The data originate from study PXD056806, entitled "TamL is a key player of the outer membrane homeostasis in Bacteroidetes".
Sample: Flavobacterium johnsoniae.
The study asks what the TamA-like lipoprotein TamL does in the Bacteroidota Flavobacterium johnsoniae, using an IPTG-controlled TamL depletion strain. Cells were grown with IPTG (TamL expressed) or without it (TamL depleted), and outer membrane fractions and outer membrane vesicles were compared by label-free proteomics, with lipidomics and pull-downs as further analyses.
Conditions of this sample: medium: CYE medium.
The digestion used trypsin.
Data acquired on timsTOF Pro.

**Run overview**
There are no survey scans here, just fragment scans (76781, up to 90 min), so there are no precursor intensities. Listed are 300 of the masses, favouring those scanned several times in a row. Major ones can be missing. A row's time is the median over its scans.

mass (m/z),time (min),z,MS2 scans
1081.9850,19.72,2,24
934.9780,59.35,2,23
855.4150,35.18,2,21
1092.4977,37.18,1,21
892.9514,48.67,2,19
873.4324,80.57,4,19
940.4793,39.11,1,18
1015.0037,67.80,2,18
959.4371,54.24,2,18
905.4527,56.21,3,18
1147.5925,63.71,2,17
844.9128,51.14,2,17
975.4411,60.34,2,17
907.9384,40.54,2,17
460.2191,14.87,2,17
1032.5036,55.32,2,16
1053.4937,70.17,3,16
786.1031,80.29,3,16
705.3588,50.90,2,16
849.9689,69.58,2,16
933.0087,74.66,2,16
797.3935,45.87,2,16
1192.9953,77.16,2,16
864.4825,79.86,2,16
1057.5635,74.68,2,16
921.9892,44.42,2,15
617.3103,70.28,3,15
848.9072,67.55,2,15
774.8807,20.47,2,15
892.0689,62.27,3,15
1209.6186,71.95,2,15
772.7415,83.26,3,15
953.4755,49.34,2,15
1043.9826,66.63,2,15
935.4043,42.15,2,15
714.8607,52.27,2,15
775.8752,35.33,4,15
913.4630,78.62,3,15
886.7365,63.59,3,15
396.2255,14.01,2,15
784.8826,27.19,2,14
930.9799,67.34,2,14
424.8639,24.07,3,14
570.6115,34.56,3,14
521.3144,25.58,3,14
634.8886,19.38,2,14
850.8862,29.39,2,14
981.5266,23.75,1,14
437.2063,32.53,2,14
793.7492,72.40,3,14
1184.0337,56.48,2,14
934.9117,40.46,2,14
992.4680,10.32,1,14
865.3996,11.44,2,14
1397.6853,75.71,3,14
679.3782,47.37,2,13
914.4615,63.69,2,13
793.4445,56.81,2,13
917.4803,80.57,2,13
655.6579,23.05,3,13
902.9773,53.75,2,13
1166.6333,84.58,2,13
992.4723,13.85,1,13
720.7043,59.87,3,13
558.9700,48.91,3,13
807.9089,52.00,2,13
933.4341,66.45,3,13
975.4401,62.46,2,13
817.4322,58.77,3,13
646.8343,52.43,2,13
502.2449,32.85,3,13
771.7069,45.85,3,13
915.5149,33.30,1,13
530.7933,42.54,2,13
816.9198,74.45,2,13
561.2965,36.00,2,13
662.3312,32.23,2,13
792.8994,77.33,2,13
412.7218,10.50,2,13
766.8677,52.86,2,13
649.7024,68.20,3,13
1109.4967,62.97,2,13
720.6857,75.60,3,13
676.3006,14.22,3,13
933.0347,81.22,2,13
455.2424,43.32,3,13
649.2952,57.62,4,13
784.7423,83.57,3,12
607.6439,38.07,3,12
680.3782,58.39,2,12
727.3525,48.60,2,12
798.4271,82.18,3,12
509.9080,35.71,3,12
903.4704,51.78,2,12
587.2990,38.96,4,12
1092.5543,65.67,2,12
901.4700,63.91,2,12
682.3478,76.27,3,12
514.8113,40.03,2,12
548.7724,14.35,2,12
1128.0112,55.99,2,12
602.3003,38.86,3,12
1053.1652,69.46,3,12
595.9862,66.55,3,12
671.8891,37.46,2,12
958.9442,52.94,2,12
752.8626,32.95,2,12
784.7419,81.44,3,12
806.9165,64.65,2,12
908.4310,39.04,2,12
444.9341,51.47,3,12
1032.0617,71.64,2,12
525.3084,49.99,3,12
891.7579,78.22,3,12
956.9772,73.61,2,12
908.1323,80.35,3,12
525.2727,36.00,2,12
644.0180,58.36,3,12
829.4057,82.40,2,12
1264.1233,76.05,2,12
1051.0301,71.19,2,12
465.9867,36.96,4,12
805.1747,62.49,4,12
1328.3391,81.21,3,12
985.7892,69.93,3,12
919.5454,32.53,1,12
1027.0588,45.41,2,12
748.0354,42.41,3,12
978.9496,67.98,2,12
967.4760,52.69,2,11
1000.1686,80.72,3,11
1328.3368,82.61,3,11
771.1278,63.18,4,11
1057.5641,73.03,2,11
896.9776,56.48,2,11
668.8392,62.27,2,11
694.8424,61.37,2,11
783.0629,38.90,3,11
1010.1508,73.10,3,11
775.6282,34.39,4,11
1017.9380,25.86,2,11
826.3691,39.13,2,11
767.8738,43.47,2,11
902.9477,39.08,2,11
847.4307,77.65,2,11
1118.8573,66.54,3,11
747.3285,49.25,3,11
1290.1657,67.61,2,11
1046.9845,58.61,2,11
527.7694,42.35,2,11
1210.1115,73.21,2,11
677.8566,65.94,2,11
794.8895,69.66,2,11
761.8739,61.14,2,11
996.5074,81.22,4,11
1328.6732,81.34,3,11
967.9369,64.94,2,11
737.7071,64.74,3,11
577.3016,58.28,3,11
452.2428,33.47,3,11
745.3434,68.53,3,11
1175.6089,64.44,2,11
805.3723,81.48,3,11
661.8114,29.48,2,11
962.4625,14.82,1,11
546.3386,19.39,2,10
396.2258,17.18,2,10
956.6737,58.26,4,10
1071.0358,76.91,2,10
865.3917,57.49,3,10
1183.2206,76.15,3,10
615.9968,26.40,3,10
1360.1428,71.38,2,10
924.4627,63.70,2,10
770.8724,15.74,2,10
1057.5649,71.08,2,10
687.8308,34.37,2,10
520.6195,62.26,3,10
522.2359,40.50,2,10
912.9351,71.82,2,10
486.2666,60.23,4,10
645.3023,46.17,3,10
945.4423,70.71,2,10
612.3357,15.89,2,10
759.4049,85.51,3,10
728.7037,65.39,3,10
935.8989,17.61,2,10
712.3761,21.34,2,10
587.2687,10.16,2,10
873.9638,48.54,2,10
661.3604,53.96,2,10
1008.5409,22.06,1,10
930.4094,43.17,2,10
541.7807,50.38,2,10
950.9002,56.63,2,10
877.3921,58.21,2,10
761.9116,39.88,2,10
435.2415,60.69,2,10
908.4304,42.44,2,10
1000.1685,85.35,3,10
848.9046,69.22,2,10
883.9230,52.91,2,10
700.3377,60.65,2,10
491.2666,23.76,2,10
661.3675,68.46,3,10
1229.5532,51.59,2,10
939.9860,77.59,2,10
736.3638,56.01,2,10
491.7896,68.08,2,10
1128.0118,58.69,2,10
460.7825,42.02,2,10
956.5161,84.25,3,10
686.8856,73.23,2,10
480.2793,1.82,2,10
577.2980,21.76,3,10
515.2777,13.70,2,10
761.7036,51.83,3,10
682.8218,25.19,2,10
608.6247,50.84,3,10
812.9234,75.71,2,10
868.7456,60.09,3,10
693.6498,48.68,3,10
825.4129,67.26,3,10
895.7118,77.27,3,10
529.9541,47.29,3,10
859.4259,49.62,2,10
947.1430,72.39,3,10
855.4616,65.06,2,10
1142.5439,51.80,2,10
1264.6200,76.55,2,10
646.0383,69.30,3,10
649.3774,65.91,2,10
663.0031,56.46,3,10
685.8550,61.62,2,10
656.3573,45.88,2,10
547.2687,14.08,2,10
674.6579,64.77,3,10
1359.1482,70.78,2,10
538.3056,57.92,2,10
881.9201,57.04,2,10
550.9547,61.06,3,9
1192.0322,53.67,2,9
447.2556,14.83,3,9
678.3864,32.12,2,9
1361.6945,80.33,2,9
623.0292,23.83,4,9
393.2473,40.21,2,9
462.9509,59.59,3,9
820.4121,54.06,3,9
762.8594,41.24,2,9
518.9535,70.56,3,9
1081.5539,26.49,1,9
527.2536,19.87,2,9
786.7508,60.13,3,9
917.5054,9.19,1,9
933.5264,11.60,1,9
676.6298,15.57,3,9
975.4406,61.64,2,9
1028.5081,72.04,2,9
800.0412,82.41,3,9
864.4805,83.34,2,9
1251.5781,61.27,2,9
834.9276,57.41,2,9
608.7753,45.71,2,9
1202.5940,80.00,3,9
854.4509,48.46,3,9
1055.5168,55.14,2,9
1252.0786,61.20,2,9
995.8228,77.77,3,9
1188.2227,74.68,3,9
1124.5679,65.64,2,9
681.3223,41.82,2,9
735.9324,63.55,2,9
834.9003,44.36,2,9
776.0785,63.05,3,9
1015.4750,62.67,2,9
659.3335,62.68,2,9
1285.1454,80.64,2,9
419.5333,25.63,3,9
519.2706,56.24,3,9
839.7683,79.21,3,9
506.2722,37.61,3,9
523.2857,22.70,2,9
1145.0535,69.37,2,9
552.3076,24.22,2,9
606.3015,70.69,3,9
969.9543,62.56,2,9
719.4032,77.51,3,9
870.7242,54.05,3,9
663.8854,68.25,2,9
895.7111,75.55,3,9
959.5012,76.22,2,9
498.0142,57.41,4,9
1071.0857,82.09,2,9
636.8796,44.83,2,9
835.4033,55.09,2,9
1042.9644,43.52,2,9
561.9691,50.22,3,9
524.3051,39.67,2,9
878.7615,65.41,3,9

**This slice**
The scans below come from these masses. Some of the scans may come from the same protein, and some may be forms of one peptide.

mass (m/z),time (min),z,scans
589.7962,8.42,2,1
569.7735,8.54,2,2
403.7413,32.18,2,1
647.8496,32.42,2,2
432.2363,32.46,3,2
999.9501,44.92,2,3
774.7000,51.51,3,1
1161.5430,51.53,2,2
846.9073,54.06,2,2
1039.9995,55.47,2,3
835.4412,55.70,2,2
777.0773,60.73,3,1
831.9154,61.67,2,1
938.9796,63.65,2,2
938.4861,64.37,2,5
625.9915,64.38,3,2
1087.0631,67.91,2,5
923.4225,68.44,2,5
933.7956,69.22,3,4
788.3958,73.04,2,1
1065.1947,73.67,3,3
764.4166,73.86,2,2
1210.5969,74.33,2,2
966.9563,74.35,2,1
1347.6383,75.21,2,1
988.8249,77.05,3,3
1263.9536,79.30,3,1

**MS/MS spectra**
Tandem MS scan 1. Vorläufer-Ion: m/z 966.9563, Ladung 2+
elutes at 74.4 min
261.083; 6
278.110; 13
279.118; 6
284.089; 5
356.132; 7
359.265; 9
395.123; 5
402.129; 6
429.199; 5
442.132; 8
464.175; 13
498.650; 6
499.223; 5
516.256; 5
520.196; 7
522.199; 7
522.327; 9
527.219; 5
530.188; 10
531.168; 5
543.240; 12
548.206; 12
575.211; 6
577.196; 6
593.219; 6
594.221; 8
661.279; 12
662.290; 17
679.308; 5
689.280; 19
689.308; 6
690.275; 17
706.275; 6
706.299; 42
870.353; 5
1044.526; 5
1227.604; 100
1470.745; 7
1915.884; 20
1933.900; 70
Candidate: YNGEELPSGDYWYVLK
Conf.: 0.90
Source protein: SprB (sprB, A1E5U5)
Explained peaks:
1227.604 → y10
706.299 → b6
689.280 → b6-NH3
464.175 → b4
278.110 → b2
359.265 → y3
522.327 → y4
522.199 → int GDYW
575.211 → b5-H2O
593.219 → b5
261.083 → b2-NH3
429.199 → int GEEL

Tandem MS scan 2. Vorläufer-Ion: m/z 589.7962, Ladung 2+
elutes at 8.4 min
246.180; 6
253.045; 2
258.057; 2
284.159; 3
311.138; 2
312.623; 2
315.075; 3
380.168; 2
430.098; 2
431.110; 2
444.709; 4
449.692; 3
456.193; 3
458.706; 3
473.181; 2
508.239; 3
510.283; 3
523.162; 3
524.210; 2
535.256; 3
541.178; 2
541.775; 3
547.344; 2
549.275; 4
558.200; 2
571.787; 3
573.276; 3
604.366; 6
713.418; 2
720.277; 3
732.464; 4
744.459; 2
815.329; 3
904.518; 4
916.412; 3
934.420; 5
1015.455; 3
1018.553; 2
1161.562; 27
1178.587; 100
Candidate: C[Carbamidomethyl]NGDKGSITVK
Conf.: 0.99
Source protein: SprB (sprB, A1E5U5)
Explained peaks:
1178.587 → parent
246.180 → y2
604.366 → y6
904.518 → y9
732.464 → y7
1015.455 → b10-NH3
315.075 → b3-NH3
815.329 → b8-NH3
547.344 → y5
558.200 → b5-NH3
1018.553 → y10
258.057 → b2-NH3
430.098 → b4-NH3

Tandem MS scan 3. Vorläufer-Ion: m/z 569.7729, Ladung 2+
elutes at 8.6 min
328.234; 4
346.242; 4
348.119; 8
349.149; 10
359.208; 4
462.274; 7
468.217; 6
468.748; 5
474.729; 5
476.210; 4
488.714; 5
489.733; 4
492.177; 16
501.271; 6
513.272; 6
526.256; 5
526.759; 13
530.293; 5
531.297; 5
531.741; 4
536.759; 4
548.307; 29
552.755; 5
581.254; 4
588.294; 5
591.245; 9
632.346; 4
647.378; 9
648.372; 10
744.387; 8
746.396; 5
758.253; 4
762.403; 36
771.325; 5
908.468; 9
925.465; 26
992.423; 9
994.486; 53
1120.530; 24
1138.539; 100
Candidate: unknown

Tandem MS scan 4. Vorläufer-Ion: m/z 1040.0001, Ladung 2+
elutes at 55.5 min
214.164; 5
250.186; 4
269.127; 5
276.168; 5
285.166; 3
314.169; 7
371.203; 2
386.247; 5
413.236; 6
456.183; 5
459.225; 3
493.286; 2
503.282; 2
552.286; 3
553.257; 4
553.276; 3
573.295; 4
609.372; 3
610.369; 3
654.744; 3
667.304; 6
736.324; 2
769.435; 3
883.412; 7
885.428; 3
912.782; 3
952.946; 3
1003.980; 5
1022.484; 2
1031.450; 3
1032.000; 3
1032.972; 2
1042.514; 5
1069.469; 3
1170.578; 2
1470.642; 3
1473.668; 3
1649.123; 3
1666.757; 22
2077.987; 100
Candidate: AEIVPVSNVTC[Carbamidomethyl]NGANN[Deamidated]GSFK
Conf.: 0.50
Lower-ranked matches: AEIVPVSNVTC[Carbamidomethyl]NGAN[Deamidated]NGSFK, 0.05
Too few site-determining ions to place the modification firmly.
Source protein: SprB (sprB, A1E5U5), if the peptide is right
Explained peaks (best match):
1666.757 → y16
883.412 → y17^2
314.169 → b3
667.304 → y6
413.236 → b4
276.168 → y2-H2O
553.257 → y5
1470.642 → y14
609.372 → b6
1170.578 → b11

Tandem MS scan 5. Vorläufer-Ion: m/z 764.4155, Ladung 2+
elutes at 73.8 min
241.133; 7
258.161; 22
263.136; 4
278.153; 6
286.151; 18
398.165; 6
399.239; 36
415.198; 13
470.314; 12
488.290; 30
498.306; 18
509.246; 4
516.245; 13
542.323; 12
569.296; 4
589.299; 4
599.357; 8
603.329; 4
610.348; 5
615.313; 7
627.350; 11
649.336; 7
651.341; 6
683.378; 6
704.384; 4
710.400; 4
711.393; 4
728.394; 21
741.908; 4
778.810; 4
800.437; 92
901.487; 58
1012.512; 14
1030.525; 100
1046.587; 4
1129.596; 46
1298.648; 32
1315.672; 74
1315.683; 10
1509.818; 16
Candidate: LVWVETPTNPLMK
Conf.: 0.99
Source protein: Cystathionine gamma-lyase (SAMN05444388_109104, A0A1M5S338)
Explained peaks:
1030.525 → y9
800.437 → y7
1315.672 → y11
901.487 → y8
1129.596 → y10
399.239 → b3
1298.648 → y11-NH3
488.290 → y4
728.394 → b6
498.306 → b4
1012.512 → y9-H2O
516.245 → int WVET
415.198 → int WVE
470.314 → a4
627.350 → b5
599.357 → a5
649.336 → y11-H2O^2
278.153 → y2

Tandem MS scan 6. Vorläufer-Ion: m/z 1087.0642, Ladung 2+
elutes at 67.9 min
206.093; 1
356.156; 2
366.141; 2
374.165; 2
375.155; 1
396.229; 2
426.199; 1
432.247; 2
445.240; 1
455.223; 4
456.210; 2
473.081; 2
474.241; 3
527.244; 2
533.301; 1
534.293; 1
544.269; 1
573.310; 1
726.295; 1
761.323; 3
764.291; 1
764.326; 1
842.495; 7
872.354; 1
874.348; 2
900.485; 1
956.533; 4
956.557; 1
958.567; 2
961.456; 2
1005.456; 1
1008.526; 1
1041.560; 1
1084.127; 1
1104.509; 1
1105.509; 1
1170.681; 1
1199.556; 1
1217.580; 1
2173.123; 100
Candidate: TGTNVAGC[Carbamidomethyl]ELTLNPVITSPTK
Conf.: 0.90
Source protein: SprB (sprB, A1E5U5)
Explained peaks:
2173.123 → parent
842.495 → y8
956.533 → y9
455.223 → b5-H2O
761.323 → b8
527.244 → b6-NH3
374.165 → b4
432.247 → y4
456.210 → b5-NH3
356.156 → b4-H2O
1105.509 → b11 13C
544.269 → b6
533.301 → y5
900.485 → y17^2
1104.509 → b11
872.354 → b9-H2O
1170.681 → y11
1199.556 → b12-H2O
1217.580 → b12

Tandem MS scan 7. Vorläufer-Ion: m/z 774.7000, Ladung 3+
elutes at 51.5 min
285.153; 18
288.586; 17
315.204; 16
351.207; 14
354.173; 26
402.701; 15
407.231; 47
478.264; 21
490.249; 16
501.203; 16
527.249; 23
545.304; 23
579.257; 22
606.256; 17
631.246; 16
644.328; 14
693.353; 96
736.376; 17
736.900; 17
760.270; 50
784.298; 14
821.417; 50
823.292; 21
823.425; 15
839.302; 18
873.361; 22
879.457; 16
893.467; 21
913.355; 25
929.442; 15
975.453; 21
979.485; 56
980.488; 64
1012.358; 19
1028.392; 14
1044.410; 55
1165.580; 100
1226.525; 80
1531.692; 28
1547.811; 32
Candidate: NQNC[Carbamidomethyl]NELGNISVSAQGGTAPYK
Conf.: 0.90
Source protein: SprB (sprB, A1E5U5)
Explained peaks:
1165.580 → y12
693.353 → y7
1226.525 → b11-H2O
980.488 → y10 13C
979.485 → y10
1044.410 → b9
821.417 → y8
760.270 → b6
407.231 → y3
913.355 → b8-NH3
873.361 → b7
478.264 → y4
490.249 → y10^2
402.701 → y8-NH3^2

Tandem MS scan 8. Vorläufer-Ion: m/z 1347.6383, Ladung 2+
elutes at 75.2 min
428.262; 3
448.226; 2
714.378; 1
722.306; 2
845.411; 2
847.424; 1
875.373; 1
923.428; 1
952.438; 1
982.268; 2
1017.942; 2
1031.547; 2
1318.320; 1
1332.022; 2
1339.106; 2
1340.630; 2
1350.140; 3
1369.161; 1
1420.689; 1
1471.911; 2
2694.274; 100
Candidate: AGPFDYTISGPMPDITESTTNAGPVR
Conf.: 0.60
Source protein: SprB (sprB, A1E5U5), if the peptide is right
Explained peaks:
2694.274 → parent
428.262 → y4
1339.106 → parent-NH3^2
952.438 → b9
714.378 → y7

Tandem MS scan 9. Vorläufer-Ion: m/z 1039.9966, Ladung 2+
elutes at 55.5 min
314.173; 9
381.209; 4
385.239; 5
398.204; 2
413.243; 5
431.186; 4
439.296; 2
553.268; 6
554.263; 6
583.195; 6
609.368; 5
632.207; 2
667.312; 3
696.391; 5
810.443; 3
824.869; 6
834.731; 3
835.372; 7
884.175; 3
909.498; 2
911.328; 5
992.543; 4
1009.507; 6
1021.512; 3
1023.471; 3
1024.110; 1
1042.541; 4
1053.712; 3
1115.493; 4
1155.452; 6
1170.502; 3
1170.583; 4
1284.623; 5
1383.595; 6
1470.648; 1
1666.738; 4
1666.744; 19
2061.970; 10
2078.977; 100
Candidate: AEIVPVSNVTC[Carbamidomethyl]NGANN[Deamidated]GSFK
Conf.: 0.90
Source protein: SprB (sprB, A1E5U5)
Explained peaks:
1666.744 → y16
314.173 → b3
1383.595 → y13
553.268 → y5
824.869 → y16-H2O^2
1284.623 → b12
696.391 → b7
413.243 → b4
609.368 → b6
381.209 → y3
992.543 → b10-H2O
1170.583 → b11
667.312 → y6
810.443 → b8
1170.502 → y11
909.498 → b9
398.204 → int PVSN
1470.648 → y14

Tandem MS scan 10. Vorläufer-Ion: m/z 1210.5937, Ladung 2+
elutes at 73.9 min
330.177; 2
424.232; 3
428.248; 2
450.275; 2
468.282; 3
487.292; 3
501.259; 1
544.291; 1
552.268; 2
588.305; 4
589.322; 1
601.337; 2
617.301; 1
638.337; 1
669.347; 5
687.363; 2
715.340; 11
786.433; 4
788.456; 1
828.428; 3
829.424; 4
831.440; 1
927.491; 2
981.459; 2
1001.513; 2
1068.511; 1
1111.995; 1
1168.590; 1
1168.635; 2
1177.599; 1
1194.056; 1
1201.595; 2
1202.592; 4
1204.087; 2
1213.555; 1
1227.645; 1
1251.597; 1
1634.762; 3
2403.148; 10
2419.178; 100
Candidate: ATITVNSVN[Deamidated]GGSNNYVIYEFTR
Conf.: 0.55
Lower-ranked matches: ATITVNSVNGGSN[Deamidated]NYVIYEFTR, 0.15; ATITVNSVNGGSNN[Deamidated]YVIYEFTR, 0.10
Too few site-determining ions to place the modification firmly.
Source protein: SprB (sprB, A1E5U5), if the peptide is right
Explained peaks (best match):
715.340 → y5
669.347 → b7-H2O
786.433 → b8
468.282 → b5-H2O
1634.762 → y14
828.428 → y6
1201.595 → parent-H2O^2
687.363 → b7
927.491 → y7
552.268 → y4

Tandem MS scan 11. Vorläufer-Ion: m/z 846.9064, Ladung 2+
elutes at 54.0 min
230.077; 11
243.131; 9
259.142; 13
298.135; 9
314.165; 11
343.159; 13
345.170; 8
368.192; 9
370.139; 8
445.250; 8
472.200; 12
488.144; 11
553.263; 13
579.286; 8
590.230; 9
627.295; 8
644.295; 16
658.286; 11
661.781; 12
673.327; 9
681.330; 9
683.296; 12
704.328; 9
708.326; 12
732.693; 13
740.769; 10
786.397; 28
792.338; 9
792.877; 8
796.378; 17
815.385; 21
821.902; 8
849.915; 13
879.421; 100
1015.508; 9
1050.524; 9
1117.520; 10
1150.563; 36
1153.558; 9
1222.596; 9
Candidate: DNIEATGIPTQSFDGK
Conf.: 0.99
Source protein: Mevalonate kinase (SAMN05444388_101558, A0A1M5GTC4)
Explained peaks:
879.421 → y8
1150.563 → y11
796.378 → b8-H2O
644.295 → b6
553.263 → y5
343.159 → b3
472.200 → b4
683.296 → b7-H2O
230.077 → b2
681.330 → y6

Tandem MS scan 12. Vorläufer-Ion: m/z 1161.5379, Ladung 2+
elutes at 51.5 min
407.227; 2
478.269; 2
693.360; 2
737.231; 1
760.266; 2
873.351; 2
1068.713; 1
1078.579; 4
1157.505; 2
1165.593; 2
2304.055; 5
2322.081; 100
The same neutral mass as scan 7, in a different charge state and at about the same time. Recurring here: scan 7's b6, b7, y3, y4, y7 and y12.
Candidate: NQNC[Carbamidomethyl]NELGNISVSAQGGTAPYK
Conf.: 0.90
Source protein: SprB (sprB, A1E5U5)
Explained peaks:
2322.081 → parent
1157.505 → b10
1165.593 → y12
873.351 → b7
693.360 → y7
760.266 → b6
478.269 → y4
407.227 → y3

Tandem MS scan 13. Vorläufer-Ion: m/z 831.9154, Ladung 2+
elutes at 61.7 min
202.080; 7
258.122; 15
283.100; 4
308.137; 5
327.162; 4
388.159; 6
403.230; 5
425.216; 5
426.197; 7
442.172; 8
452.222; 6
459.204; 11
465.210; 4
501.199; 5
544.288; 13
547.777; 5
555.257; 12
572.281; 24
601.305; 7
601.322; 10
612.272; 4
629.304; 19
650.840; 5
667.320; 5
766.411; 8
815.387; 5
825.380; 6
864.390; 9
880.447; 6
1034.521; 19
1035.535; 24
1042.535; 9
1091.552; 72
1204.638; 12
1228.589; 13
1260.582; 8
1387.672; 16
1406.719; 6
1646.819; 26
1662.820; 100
Candidate: AWSNLGPGNYTVEVR
Conf.: 0.99
Source protein: SprB (sprB, A1E5U5)
Explained peaks:
1662.820 → parent
1091.552 → y10
572.281 → b5
629.304 → b6
1034.521 → y9
1387.672 → y13-H2O
258.122 → b2
544.288 → a5
555.257 → b5-NH3
1204.638 → y11
459.204 → b4
442.172 → b4-NH3
766.411 → y6
1260.582 → b12
202.080 → int SN
601.305 → a6
388.159 → int WSN
880.447 → y7
403.230 → y3
650.840 → y12-H2O^2
612.272 → b6-NH3

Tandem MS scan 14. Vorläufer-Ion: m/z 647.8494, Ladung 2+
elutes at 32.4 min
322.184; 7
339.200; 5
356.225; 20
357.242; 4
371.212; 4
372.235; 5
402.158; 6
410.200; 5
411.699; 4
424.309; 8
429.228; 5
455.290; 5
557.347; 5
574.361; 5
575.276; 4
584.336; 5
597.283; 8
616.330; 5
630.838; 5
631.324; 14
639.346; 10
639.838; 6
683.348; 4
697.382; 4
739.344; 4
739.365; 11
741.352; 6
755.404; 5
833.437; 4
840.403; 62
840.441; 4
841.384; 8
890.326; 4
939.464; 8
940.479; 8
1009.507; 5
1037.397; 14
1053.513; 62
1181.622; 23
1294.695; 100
Candidate: LKNVTGTC[Carbamidomethyl]VFR
Conf.: 0.99
Source protein: SprB (sprB, A1E5U5)
Explained peaks:
1294.695 → parent
840.403 → y7
1053.513 → y9
1181.622 → y10
356.225 → b3
739.365 → y6
639.346 → parent-NH3^2
939.464 → y8
322.184 → y2
455.290 → b4
339.200 → b3-NH3
411.699 → y7-H2O^2
697.382 → b7-NH3

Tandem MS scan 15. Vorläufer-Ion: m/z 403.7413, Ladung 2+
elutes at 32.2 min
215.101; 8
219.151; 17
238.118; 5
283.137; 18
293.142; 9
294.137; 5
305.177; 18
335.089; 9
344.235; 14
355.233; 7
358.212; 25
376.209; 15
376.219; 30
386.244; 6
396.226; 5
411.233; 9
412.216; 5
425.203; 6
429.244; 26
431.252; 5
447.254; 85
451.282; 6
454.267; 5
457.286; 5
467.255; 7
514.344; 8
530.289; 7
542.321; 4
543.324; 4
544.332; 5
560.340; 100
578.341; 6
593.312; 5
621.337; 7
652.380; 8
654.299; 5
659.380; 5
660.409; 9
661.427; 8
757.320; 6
Candidate: FVIAATGK
Conf.: 0.99
Source protein: SprB (sprB, A1E5U5)
Explained peaks:
560.340 → y6
447.254 → y5
376.219 → y4
429.244 → y5-H2O
358.212 → y4-H2O
305.177 → y3
219.151 → a2
355.233 → int VIAA
543.324 → y6-NH3
542.321 → y6-H2O

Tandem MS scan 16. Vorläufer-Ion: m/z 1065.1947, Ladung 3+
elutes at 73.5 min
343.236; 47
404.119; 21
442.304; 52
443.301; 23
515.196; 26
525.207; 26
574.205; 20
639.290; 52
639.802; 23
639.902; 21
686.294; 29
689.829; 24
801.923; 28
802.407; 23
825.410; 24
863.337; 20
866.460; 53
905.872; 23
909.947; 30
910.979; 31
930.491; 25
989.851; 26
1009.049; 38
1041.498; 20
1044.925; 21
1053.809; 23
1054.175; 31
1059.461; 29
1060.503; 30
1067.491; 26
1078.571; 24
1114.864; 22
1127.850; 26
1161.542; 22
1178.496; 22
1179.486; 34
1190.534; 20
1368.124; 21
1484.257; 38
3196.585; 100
Candidate: SVDC[Carbamidomethyl]EANSTTIVVSQPENALTGDYTVVPVK
Conf.: 0.60
Source protein: SprB (sprB, A1E5U5), if the peptide is right
Explained peaks:
442.304 → y4
343.236 → y3
801.923 → y15^2
1078.571 → y10
1178.496 → b11
863.337 → b8

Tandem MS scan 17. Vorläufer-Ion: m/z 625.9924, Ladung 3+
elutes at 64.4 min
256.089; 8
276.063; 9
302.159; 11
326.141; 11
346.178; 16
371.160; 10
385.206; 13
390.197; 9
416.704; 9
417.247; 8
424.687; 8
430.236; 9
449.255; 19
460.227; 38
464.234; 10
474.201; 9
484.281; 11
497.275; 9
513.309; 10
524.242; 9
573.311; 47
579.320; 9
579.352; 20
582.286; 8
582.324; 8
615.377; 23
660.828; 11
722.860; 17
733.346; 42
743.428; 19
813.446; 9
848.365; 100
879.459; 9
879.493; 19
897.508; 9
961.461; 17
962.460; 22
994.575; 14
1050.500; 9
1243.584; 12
Candidate: ITTVTVAGTAIDC[Carbamidomethyl]LNNGR
Conf.: 0.90
Source protein: SprB (sprB, A1E5U5)
Explained peaks:
848.365 → y7
573.311 → y5
733.346 → y6
460.227 → y4
615.377 → b6
743.428 → b8
961.461 → y8
722.860 → y14-NH3^2
346.178 → y3
1243.584 → y12-H2O
897.508 → b10-H2O
424.687 → y7^2

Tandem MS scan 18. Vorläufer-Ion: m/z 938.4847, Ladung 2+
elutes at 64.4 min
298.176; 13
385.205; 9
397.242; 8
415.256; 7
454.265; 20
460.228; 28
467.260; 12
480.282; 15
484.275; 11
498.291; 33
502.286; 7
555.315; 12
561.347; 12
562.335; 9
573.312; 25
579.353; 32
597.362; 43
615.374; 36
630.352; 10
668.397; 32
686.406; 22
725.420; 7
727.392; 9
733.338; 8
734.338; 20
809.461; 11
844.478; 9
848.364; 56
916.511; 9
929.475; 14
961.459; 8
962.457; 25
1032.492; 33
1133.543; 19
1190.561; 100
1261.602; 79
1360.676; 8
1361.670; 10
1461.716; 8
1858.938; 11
Same neutral mass as scan 17, at another charge and at about the same time. Shared peaks include scan 17's b6, y4, y5, y6, y7 and y8.
Candidate: ITTVTVAGTAIDC[Carbamidomethyl]LNNGR
Conf.: 0.99
Source protein: SprB (sprB, A1E5U5)
Explained peaks:
1190.561 → y11
1261.602 → y12
848.364 → y7
597.362 → b6-H2O
615.374 → b6
498.291 → b5-H2O
1032.492 → y9
668.397 → b7-H2O
460.228 → y4
573.312 → y5
686.406 → b7
1133.543 → y10
929.475 → parent-H2O^2
298.176 → b3-H2O
1361.670 → y13 13C
844.478 → b9
733.338 → y6
961.459 → y8
1360.676 → y13
397.242 → b4-H2O
1461.716 → y14
725.420 → b8-H2O
415.256 → b4

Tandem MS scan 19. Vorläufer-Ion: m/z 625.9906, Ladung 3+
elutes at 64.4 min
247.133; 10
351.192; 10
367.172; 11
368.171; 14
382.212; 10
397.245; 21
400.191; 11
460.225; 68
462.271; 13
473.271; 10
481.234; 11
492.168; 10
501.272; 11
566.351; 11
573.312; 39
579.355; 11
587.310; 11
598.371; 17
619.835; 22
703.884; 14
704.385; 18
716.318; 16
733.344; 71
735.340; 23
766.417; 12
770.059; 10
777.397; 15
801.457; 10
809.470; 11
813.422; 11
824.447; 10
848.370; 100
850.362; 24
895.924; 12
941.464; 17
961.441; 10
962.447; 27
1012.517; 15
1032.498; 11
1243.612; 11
Same neutral mass as scan 18, in a different charge state and at about the same time. Recurring here: scan 18's y4, y5, y6, y7, y8 and y9.
Candidate: ITTVTVAGTAIDC[Carbamidomethyl]LNNGR
Conf.: 0.90
Source protein: SprB (sprB, A1E5U5)
Explained peaks:
848.370 → y7
733.344 → y6
460.225 → y4
573.312 → y5
397.245 → b4-H2O
716.318 → y6-NH3
481.234 → y8^2
1032.498 → y9
367.172 → y6^2
961.441 → y8

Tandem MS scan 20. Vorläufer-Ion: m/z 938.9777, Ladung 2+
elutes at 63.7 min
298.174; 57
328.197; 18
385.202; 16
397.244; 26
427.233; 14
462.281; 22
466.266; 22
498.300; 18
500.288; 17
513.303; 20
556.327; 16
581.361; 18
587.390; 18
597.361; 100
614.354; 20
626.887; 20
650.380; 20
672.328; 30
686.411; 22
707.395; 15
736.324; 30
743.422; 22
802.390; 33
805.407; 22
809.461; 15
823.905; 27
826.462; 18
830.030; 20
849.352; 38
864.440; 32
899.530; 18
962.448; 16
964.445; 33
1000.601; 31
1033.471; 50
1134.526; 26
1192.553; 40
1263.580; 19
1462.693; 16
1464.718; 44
Relative to scan 17, this peptide measures about 0.99 Da heavier. The peaks in common include scan 17's b8. Moved by the same mass: scan 17's y7 to 849.352, y8 to 962.448.
Candidate: ITTVTVAGTAIDC[Carbamidomethyl]LNN[Deamidated]GR
Conf.: 0.75
Lower-ranked matches: ITTVTVAGTAIDC[Carbamidomethyl]LN[Deamidated]NGR, 0.15
Too few site-determining ions to place the modification firmly.
Source protein: SprB (sprB, A1E5U5)
Explained peaks (best match):
597.361 → b6-H2O
298.174 → b3-H2O
1033.471 → y9
849.352 → y7
672.328 → y13-H2O^2
397.244 → b4-H2O
1134.526 → y10
686.411 → b7
743.422 → b8
498.300 → b5-H2O
826.462 → b9-H2O
1462.693 → y14
962.448 → y8

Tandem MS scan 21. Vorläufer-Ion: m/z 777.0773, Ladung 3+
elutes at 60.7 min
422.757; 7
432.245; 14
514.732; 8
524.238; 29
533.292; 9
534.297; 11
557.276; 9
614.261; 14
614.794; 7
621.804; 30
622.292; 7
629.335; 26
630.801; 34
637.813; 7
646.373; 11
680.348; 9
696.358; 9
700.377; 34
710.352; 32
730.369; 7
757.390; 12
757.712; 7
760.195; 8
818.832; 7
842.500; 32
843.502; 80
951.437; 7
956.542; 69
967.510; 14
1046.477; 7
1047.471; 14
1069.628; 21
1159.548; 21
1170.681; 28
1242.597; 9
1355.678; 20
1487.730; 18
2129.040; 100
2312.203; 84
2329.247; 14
Relative to scan 6, this peptide measures about 156.10 Da heavier. Shared peaks include that scan's y4, y5, y8, y9 and y11. Shifted by that mass: scan 6's b6 to 700.377 (b7 here).
Candidate: RTGTNVAGC[Carbamidomethyl]ELTLNPVITSPTK
Conf.: 0.99
Source protein: SprB (sprB, A1E5U5)
Explained peaks:
956.542 → y9
630.801 → b12^2
700.377 → b7
842.500 → y8
621.804 → b12-H2O^2
1170.681 → y11
629.335 → b6
1159.548 → b11
1069.628 → y10
1355.678 → b13-H2O
1487.730 → b14
432.245 → y4
757.390 → b8
646.373 → y6
1242.597 → b12-H2O
533.292 → y5
514.732 → b10-H2O^2
622.292 → b12-NH3^2
1046.477 → b10

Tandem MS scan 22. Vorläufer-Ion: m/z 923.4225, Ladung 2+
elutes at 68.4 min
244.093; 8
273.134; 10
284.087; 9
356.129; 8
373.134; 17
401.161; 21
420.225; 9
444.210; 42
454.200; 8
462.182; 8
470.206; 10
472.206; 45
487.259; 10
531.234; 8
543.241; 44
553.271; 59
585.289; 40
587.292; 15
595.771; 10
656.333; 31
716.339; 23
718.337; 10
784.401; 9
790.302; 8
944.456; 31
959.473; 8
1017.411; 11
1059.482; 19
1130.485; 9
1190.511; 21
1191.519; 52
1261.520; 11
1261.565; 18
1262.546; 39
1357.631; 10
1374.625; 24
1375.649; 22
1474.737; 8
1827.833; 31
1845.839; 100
Candidate: AGDEVIAMDDLYGGTYR
Conf.: 0.99
Source protein: Cystathionine gamma-lyase (SAMN05444388_109104, A0A1M5S338)
Explained peaks:
1845.839 → parent
553.271 → y5
472.206 → b5
444.210 → a5
585.289 → b6
656.333 → b7
944.456 → y8
1374.625 → y12
716.339 → y6
1190.511 → y10
1059.482 → y9
1261.565 → y11
373.134 → b4
1017.411 → b10
1357.631 → y12-NH3
595.771 → y10^2
1130.485 → b11
244.093 → b3
454.200 → b5-H2O

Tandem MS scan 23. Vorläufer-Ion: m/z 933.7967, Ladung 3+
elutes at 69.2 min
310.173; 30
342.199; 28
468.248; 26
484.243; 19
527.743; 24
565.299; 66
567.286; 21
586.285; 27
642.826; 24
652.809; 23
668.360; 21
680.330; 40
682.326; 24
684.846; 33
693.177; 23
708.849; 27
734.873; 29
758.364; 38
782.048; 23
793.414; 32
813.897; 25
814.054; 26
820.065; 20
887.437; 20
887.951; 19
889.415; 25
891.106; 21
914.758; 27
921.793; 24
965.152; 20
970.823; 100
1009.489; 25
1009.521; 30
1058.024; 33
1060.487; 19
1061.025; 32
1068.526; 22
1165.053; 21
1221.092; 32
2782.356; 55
Candidate: IVEPASASGNTSGLTTGTFTNLDPGTYK
Conf.: 0.90
Source protein: SprB (sprB, A1E5U5)
Explained peaks:
565.299 → y5
680.330 → y6
758.364 → y14^2
793.414 → y7
1221.092 → y25-NH3^2
310.173 → y2
342.199 → b3
468.248 → y4
1009.489 → b11-H2O
668.360 → b7
820.065 → y25^3

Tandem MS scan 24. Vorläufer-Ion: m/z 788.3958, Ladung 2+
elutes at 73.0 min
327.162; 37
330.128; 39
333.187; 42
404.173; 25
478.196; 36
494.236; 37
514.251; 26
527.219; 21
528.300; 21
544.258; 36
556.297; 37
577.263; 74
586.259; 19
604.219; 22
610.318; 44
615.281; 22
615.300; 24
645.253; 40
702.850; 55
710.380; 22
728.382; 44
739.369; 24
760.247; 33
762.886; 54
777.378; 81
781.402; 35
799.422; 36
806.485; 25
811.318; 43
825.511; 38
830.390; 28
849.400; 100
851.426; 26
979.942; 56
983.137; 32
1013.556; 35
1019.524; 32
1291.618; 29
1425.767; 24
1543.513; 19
Candidate: TALEEALASIEN[Deamidated]GTR
Conf.: 0.70
Source protein: Cystathionine gamma-lyase (SAMN05444388_109104, A0A1M5S338), if the peptide is right
Explained peaks:
777.378 → y7
577.263 → y5
728.382 → b7
333.187 → y3
330.128 → int EEA
544.258 → b5
799.422 → b8
781.402 → b8-H2O
830.390 → y8-H2O
615.300 → b6
710.380 → b7-H2O

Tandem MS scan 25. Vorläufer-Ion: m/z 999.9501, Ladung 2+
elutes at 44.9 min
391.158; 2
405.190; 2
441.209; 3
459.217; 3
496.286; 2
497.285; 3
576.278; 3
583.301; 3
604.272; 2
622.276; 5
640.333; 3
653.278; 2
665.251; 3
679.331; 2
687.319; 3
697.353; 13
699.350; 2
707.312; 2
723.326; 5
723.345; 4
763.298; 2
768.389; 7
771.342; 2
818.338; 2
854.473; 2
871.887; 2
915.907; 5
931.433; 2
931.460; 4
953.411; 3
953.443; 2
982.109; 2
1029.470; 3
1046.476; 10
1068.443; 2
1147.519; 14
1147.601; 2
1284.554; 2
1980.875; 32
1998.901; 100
Candidate: GLSNSYTETDYAGGSYSVK
Conf.: 0.99
Source protein: SprB (sprB, A1E5U5)
Explained peaks:
1147.519 → y11
697.353 → y7
1046.476 → y10
768.389 → y8
723.326 → b7
622.276 → b6
931.460 → y9
441.209 → b5-H2O
583.301 → y5
1029.470 → y10-NH3
953.411 → b9
459.217 → b5
640.333 → y6
496.286 → y4
604.272 → b6-H2O
1068.443 → b10
1284.554 → b12-H2O
679.331 → y7-H2O

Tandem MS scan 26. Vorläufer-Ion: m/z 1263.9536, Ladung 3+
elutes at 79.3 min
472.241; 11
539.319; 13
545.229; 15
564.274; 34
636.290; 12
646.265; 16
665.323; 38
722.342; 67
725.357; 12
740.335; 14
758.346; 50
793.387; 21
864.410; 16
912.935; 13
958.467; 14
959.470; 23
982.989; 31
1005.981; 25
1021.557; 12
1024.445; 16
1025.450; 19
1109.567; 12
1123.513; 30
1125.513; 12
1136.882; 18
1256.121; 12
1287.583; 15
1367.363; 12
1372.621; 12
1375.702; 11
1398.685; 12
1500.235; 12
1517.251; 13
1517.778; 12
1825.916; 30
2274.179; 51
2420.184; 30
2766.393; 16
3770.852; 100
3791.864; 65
Candidate: GC[Carbamidomethyl]PGTATITVDEPAPIVVDAPLVTQYVC[Carbamidomethyl]AAGTNTSSR picked at isotope +1
Conf.: 0.90
Source protein: SprB (sprB, A1E5U5)
Explained peaks:
722.342 → y7
2274.179 → b23
758.346 → b8
665.323 → y6
564.274 → y5
1123.513 → y11
1005.981 → y19^2
959.470 → b10 13C
793.387 → y8
1025.450 → y10 13C
1024.445 → y10
864.410 → y9
740.335 → b8-H2O
958.467 → b10
912.935 → y17^2
539.319 → int PLVTQ

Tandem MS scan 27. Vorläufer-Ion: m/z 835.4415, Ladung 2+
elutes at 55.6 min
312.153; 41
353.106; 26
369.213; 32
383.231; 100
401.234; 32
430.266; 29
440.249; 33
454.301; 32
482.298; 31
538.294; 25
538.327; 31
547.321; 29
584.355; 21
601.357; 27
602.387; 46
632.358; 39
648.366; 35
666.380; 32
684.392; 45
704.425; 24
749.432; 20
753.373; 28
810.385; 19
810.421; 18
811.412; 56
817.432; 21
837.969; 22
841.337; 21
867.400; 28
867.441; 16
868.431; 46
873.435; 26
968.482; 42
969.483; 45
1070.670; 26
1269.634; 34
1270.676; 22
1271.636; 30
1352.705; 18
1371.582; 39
Candidate: VSITVTTTGGSGALSYR
Conf.: 0.90
Source protein: SprB (sprB, A1E5U5)
Explained peaks:
383.231 → b4-H2O
969.483 → y10 13C
684.392 → b7-H2O
968.482 → y10
1269.634 → y13
401.234 → b4
482.298 → b5-H2O
601.357 → b6
538.294 → y4
1352.705 → y14-H2O
810.421 → y8
867.441 → y9

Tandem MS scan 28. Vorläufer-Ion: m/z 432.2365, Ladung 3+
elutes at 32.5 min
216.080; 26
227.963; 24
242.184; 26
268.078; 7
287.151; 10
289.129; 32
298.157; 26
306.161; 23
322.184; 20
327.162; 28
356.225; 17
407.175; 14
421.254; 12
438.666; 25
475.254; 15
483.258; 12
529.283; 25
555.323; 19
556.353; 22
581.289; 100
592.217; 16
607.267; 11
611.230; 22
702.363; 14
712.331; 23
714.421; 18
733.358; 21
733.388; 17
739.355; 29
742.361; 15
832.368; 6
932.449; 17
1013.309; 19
Same neutral mass as scan 14, in a different charge state and at about the same time. The peaks in common include that scan's b3, y2 and y6.
Candidate: LKNVTGTC[Carbamidomethyl]VFR
Conf.: 0.99
Source protein: SprB (sprB, A1E5U5)
Explained peaks:
581.289 → y4
739.355 → y6
242.184 → b2
556.353 → b5
322.184 → y2
714.421 → b7
356.225 → b3
407.175 → int C[Carbamidomethyl]VF
421.254 → y3

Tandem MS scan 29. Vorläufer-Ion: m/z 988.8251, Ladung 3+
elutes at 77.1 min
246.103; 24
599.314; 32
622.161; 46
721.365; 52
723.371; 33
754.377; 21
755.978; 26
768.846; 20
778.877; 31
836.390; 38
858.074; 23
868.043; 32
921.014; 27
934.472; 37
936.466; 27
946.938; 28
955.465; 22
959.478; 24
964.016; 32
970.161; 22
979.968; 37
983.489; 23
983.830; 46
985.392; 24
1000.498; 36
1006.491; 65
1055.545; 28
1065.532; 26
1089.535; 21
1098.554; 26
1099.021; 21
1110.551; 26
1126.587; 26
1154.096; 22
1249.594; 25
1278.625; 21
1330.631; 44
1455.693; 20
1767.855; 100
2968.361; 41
Candidate: GTTQVGNIQGVAAPEWTFTGLDPATNYR
Conf.: 0.90
Source protein: SprB (sprB, A1E5U5)
Explained peaks:
1767.855 → y15
1006.491 → y9
721.365 → y6
836.390 → y7
946.938 → y17-NH3^2
1055.545 → b11
1126.587 → b12
955.465 → y17^2
1154.096 → y21^2
754.377 → b8-NH3
1089.535 → y10-H2O

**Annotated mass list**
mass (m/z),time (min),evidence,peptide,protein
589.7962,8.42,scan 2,C[Carbamidomethyl]NGDKGSITVK,sprB
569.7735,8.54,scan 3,unknown,-
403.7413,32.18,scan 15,FVIAATGK,sprB
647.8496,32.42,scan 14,LKNVTGTC[Carbamidomethyl]VFR,sprB
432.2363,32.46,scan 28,LKNVTGTC[Carbamidomethyl]VFR,sprB
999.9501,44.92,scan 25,GLSNSYTETDYAGGSYSVK,sprB
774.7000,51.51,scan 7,NQNC[Carbamidomethyl]NELGNISVSAQGGTAPYK,sprB
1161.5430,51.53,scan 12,NQNC[Carbamidomethyl]NELGNISVSAQGGTAPYK,sprB
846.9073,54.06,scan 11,DNIEATGIPTQSFDGK,Mevalonate kinase (A0A1M5GTC4)
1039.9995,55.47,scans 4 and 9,AEIVPVSNVTC[Carbamidomethyl]NGANN[Deamidated]GSFK,sprB
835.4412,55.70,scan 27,VSITVTTTGGSGALSYR,sprB
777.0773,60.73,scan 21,RTGTNVAGC[Carbamidomethyl]ELTLNPVITSPTK,sprB
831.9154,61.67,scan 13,AWSNLGPGNYTVEVR,sprB
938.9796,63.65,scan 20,ITTVTVAGTAIDC[Carbamidomethyl]LNN[Deamidated]GR (site uncertain),sprB
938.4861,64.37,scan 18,ITTVTVAGTAIDC[Carbamidomethyl]LNNGR,sprB
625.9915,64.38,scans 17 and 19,ITTVTVAGTAIDC[Carbamidomethyl]LNNGR,sprB
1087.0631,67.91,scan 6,TGTNVAGC[Carbamidomethyl]ELTLNPVITSPTK,sprB
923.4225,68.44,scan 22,AGDEVIAMDDLYGGTYR,Cystathionine gamma-lyase (A0A1M5S338)
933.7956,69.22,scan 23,IVEPASASGNTSGLTTGTFTNLDPGTYK,sprB
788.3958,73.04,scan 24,TALEEALASIEN[Deamidated]GTR (uncertain),"Cystathionine gamma-lyase (A0A1M5S338), if the peptide is right"
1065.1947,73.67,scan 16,SVDC[Carbamidomethyl]EANSTTIVVSQPENALTGDYTVVPVK (uncertain),"sprB, if the peptide is right"
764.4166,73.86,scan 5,LVWVETPTNPLMK,Cystathionine gamma-lyase (A0A1M5S338)
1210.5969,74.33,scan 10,ATITVNSVN[Deamidated]GGSNNYVIYEFTR (uncertain),"sprB, if the peptide is right"
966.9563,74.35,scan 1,YNGEELPSGDYWYVLK,sprB
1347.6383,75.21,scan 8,AGPFDYTISGPMPDITESTTNAGPVR (uncertain),"sprB, if the peptide is right"
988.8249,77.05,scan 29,GTTQVGNIQGVAAPEWTFTGLDPATNYR,sprB
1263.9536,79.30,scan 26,GC[Carbamidomethyl]PGTATITVDEPAPIVVDAPLVTQYVC[Carbamidomethyl]AAGTNTSSR picked at isotope +1,sprB

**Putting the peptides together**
- Scans 1, 2, 6, 7, 9, 12, 13, 14, 15, 17, 18, 19, 20, 21, 23, 25, 26, 27, 28 and 29: 15 peptides of SprB (sprB, A1E5U5). These scans cover residues 255-265, 287-297, 312-339, 490-504, 909-928, 973-1002, 1430-1474, 3376-3397, 3788-3805, 5469-5505, 5535-5553 and 6464-6479 of its 6497 residues. Scans 4, 8, 10 and 16 may belong here too.
- Scans 5 and 22: 2 peptides of Cystathionine gamma-lyase (SAMN05444388_109104, A0A1M5S338). These scans cover residues 88-104 and 138-150 of its 380 residues. Scan 24 may belong here too.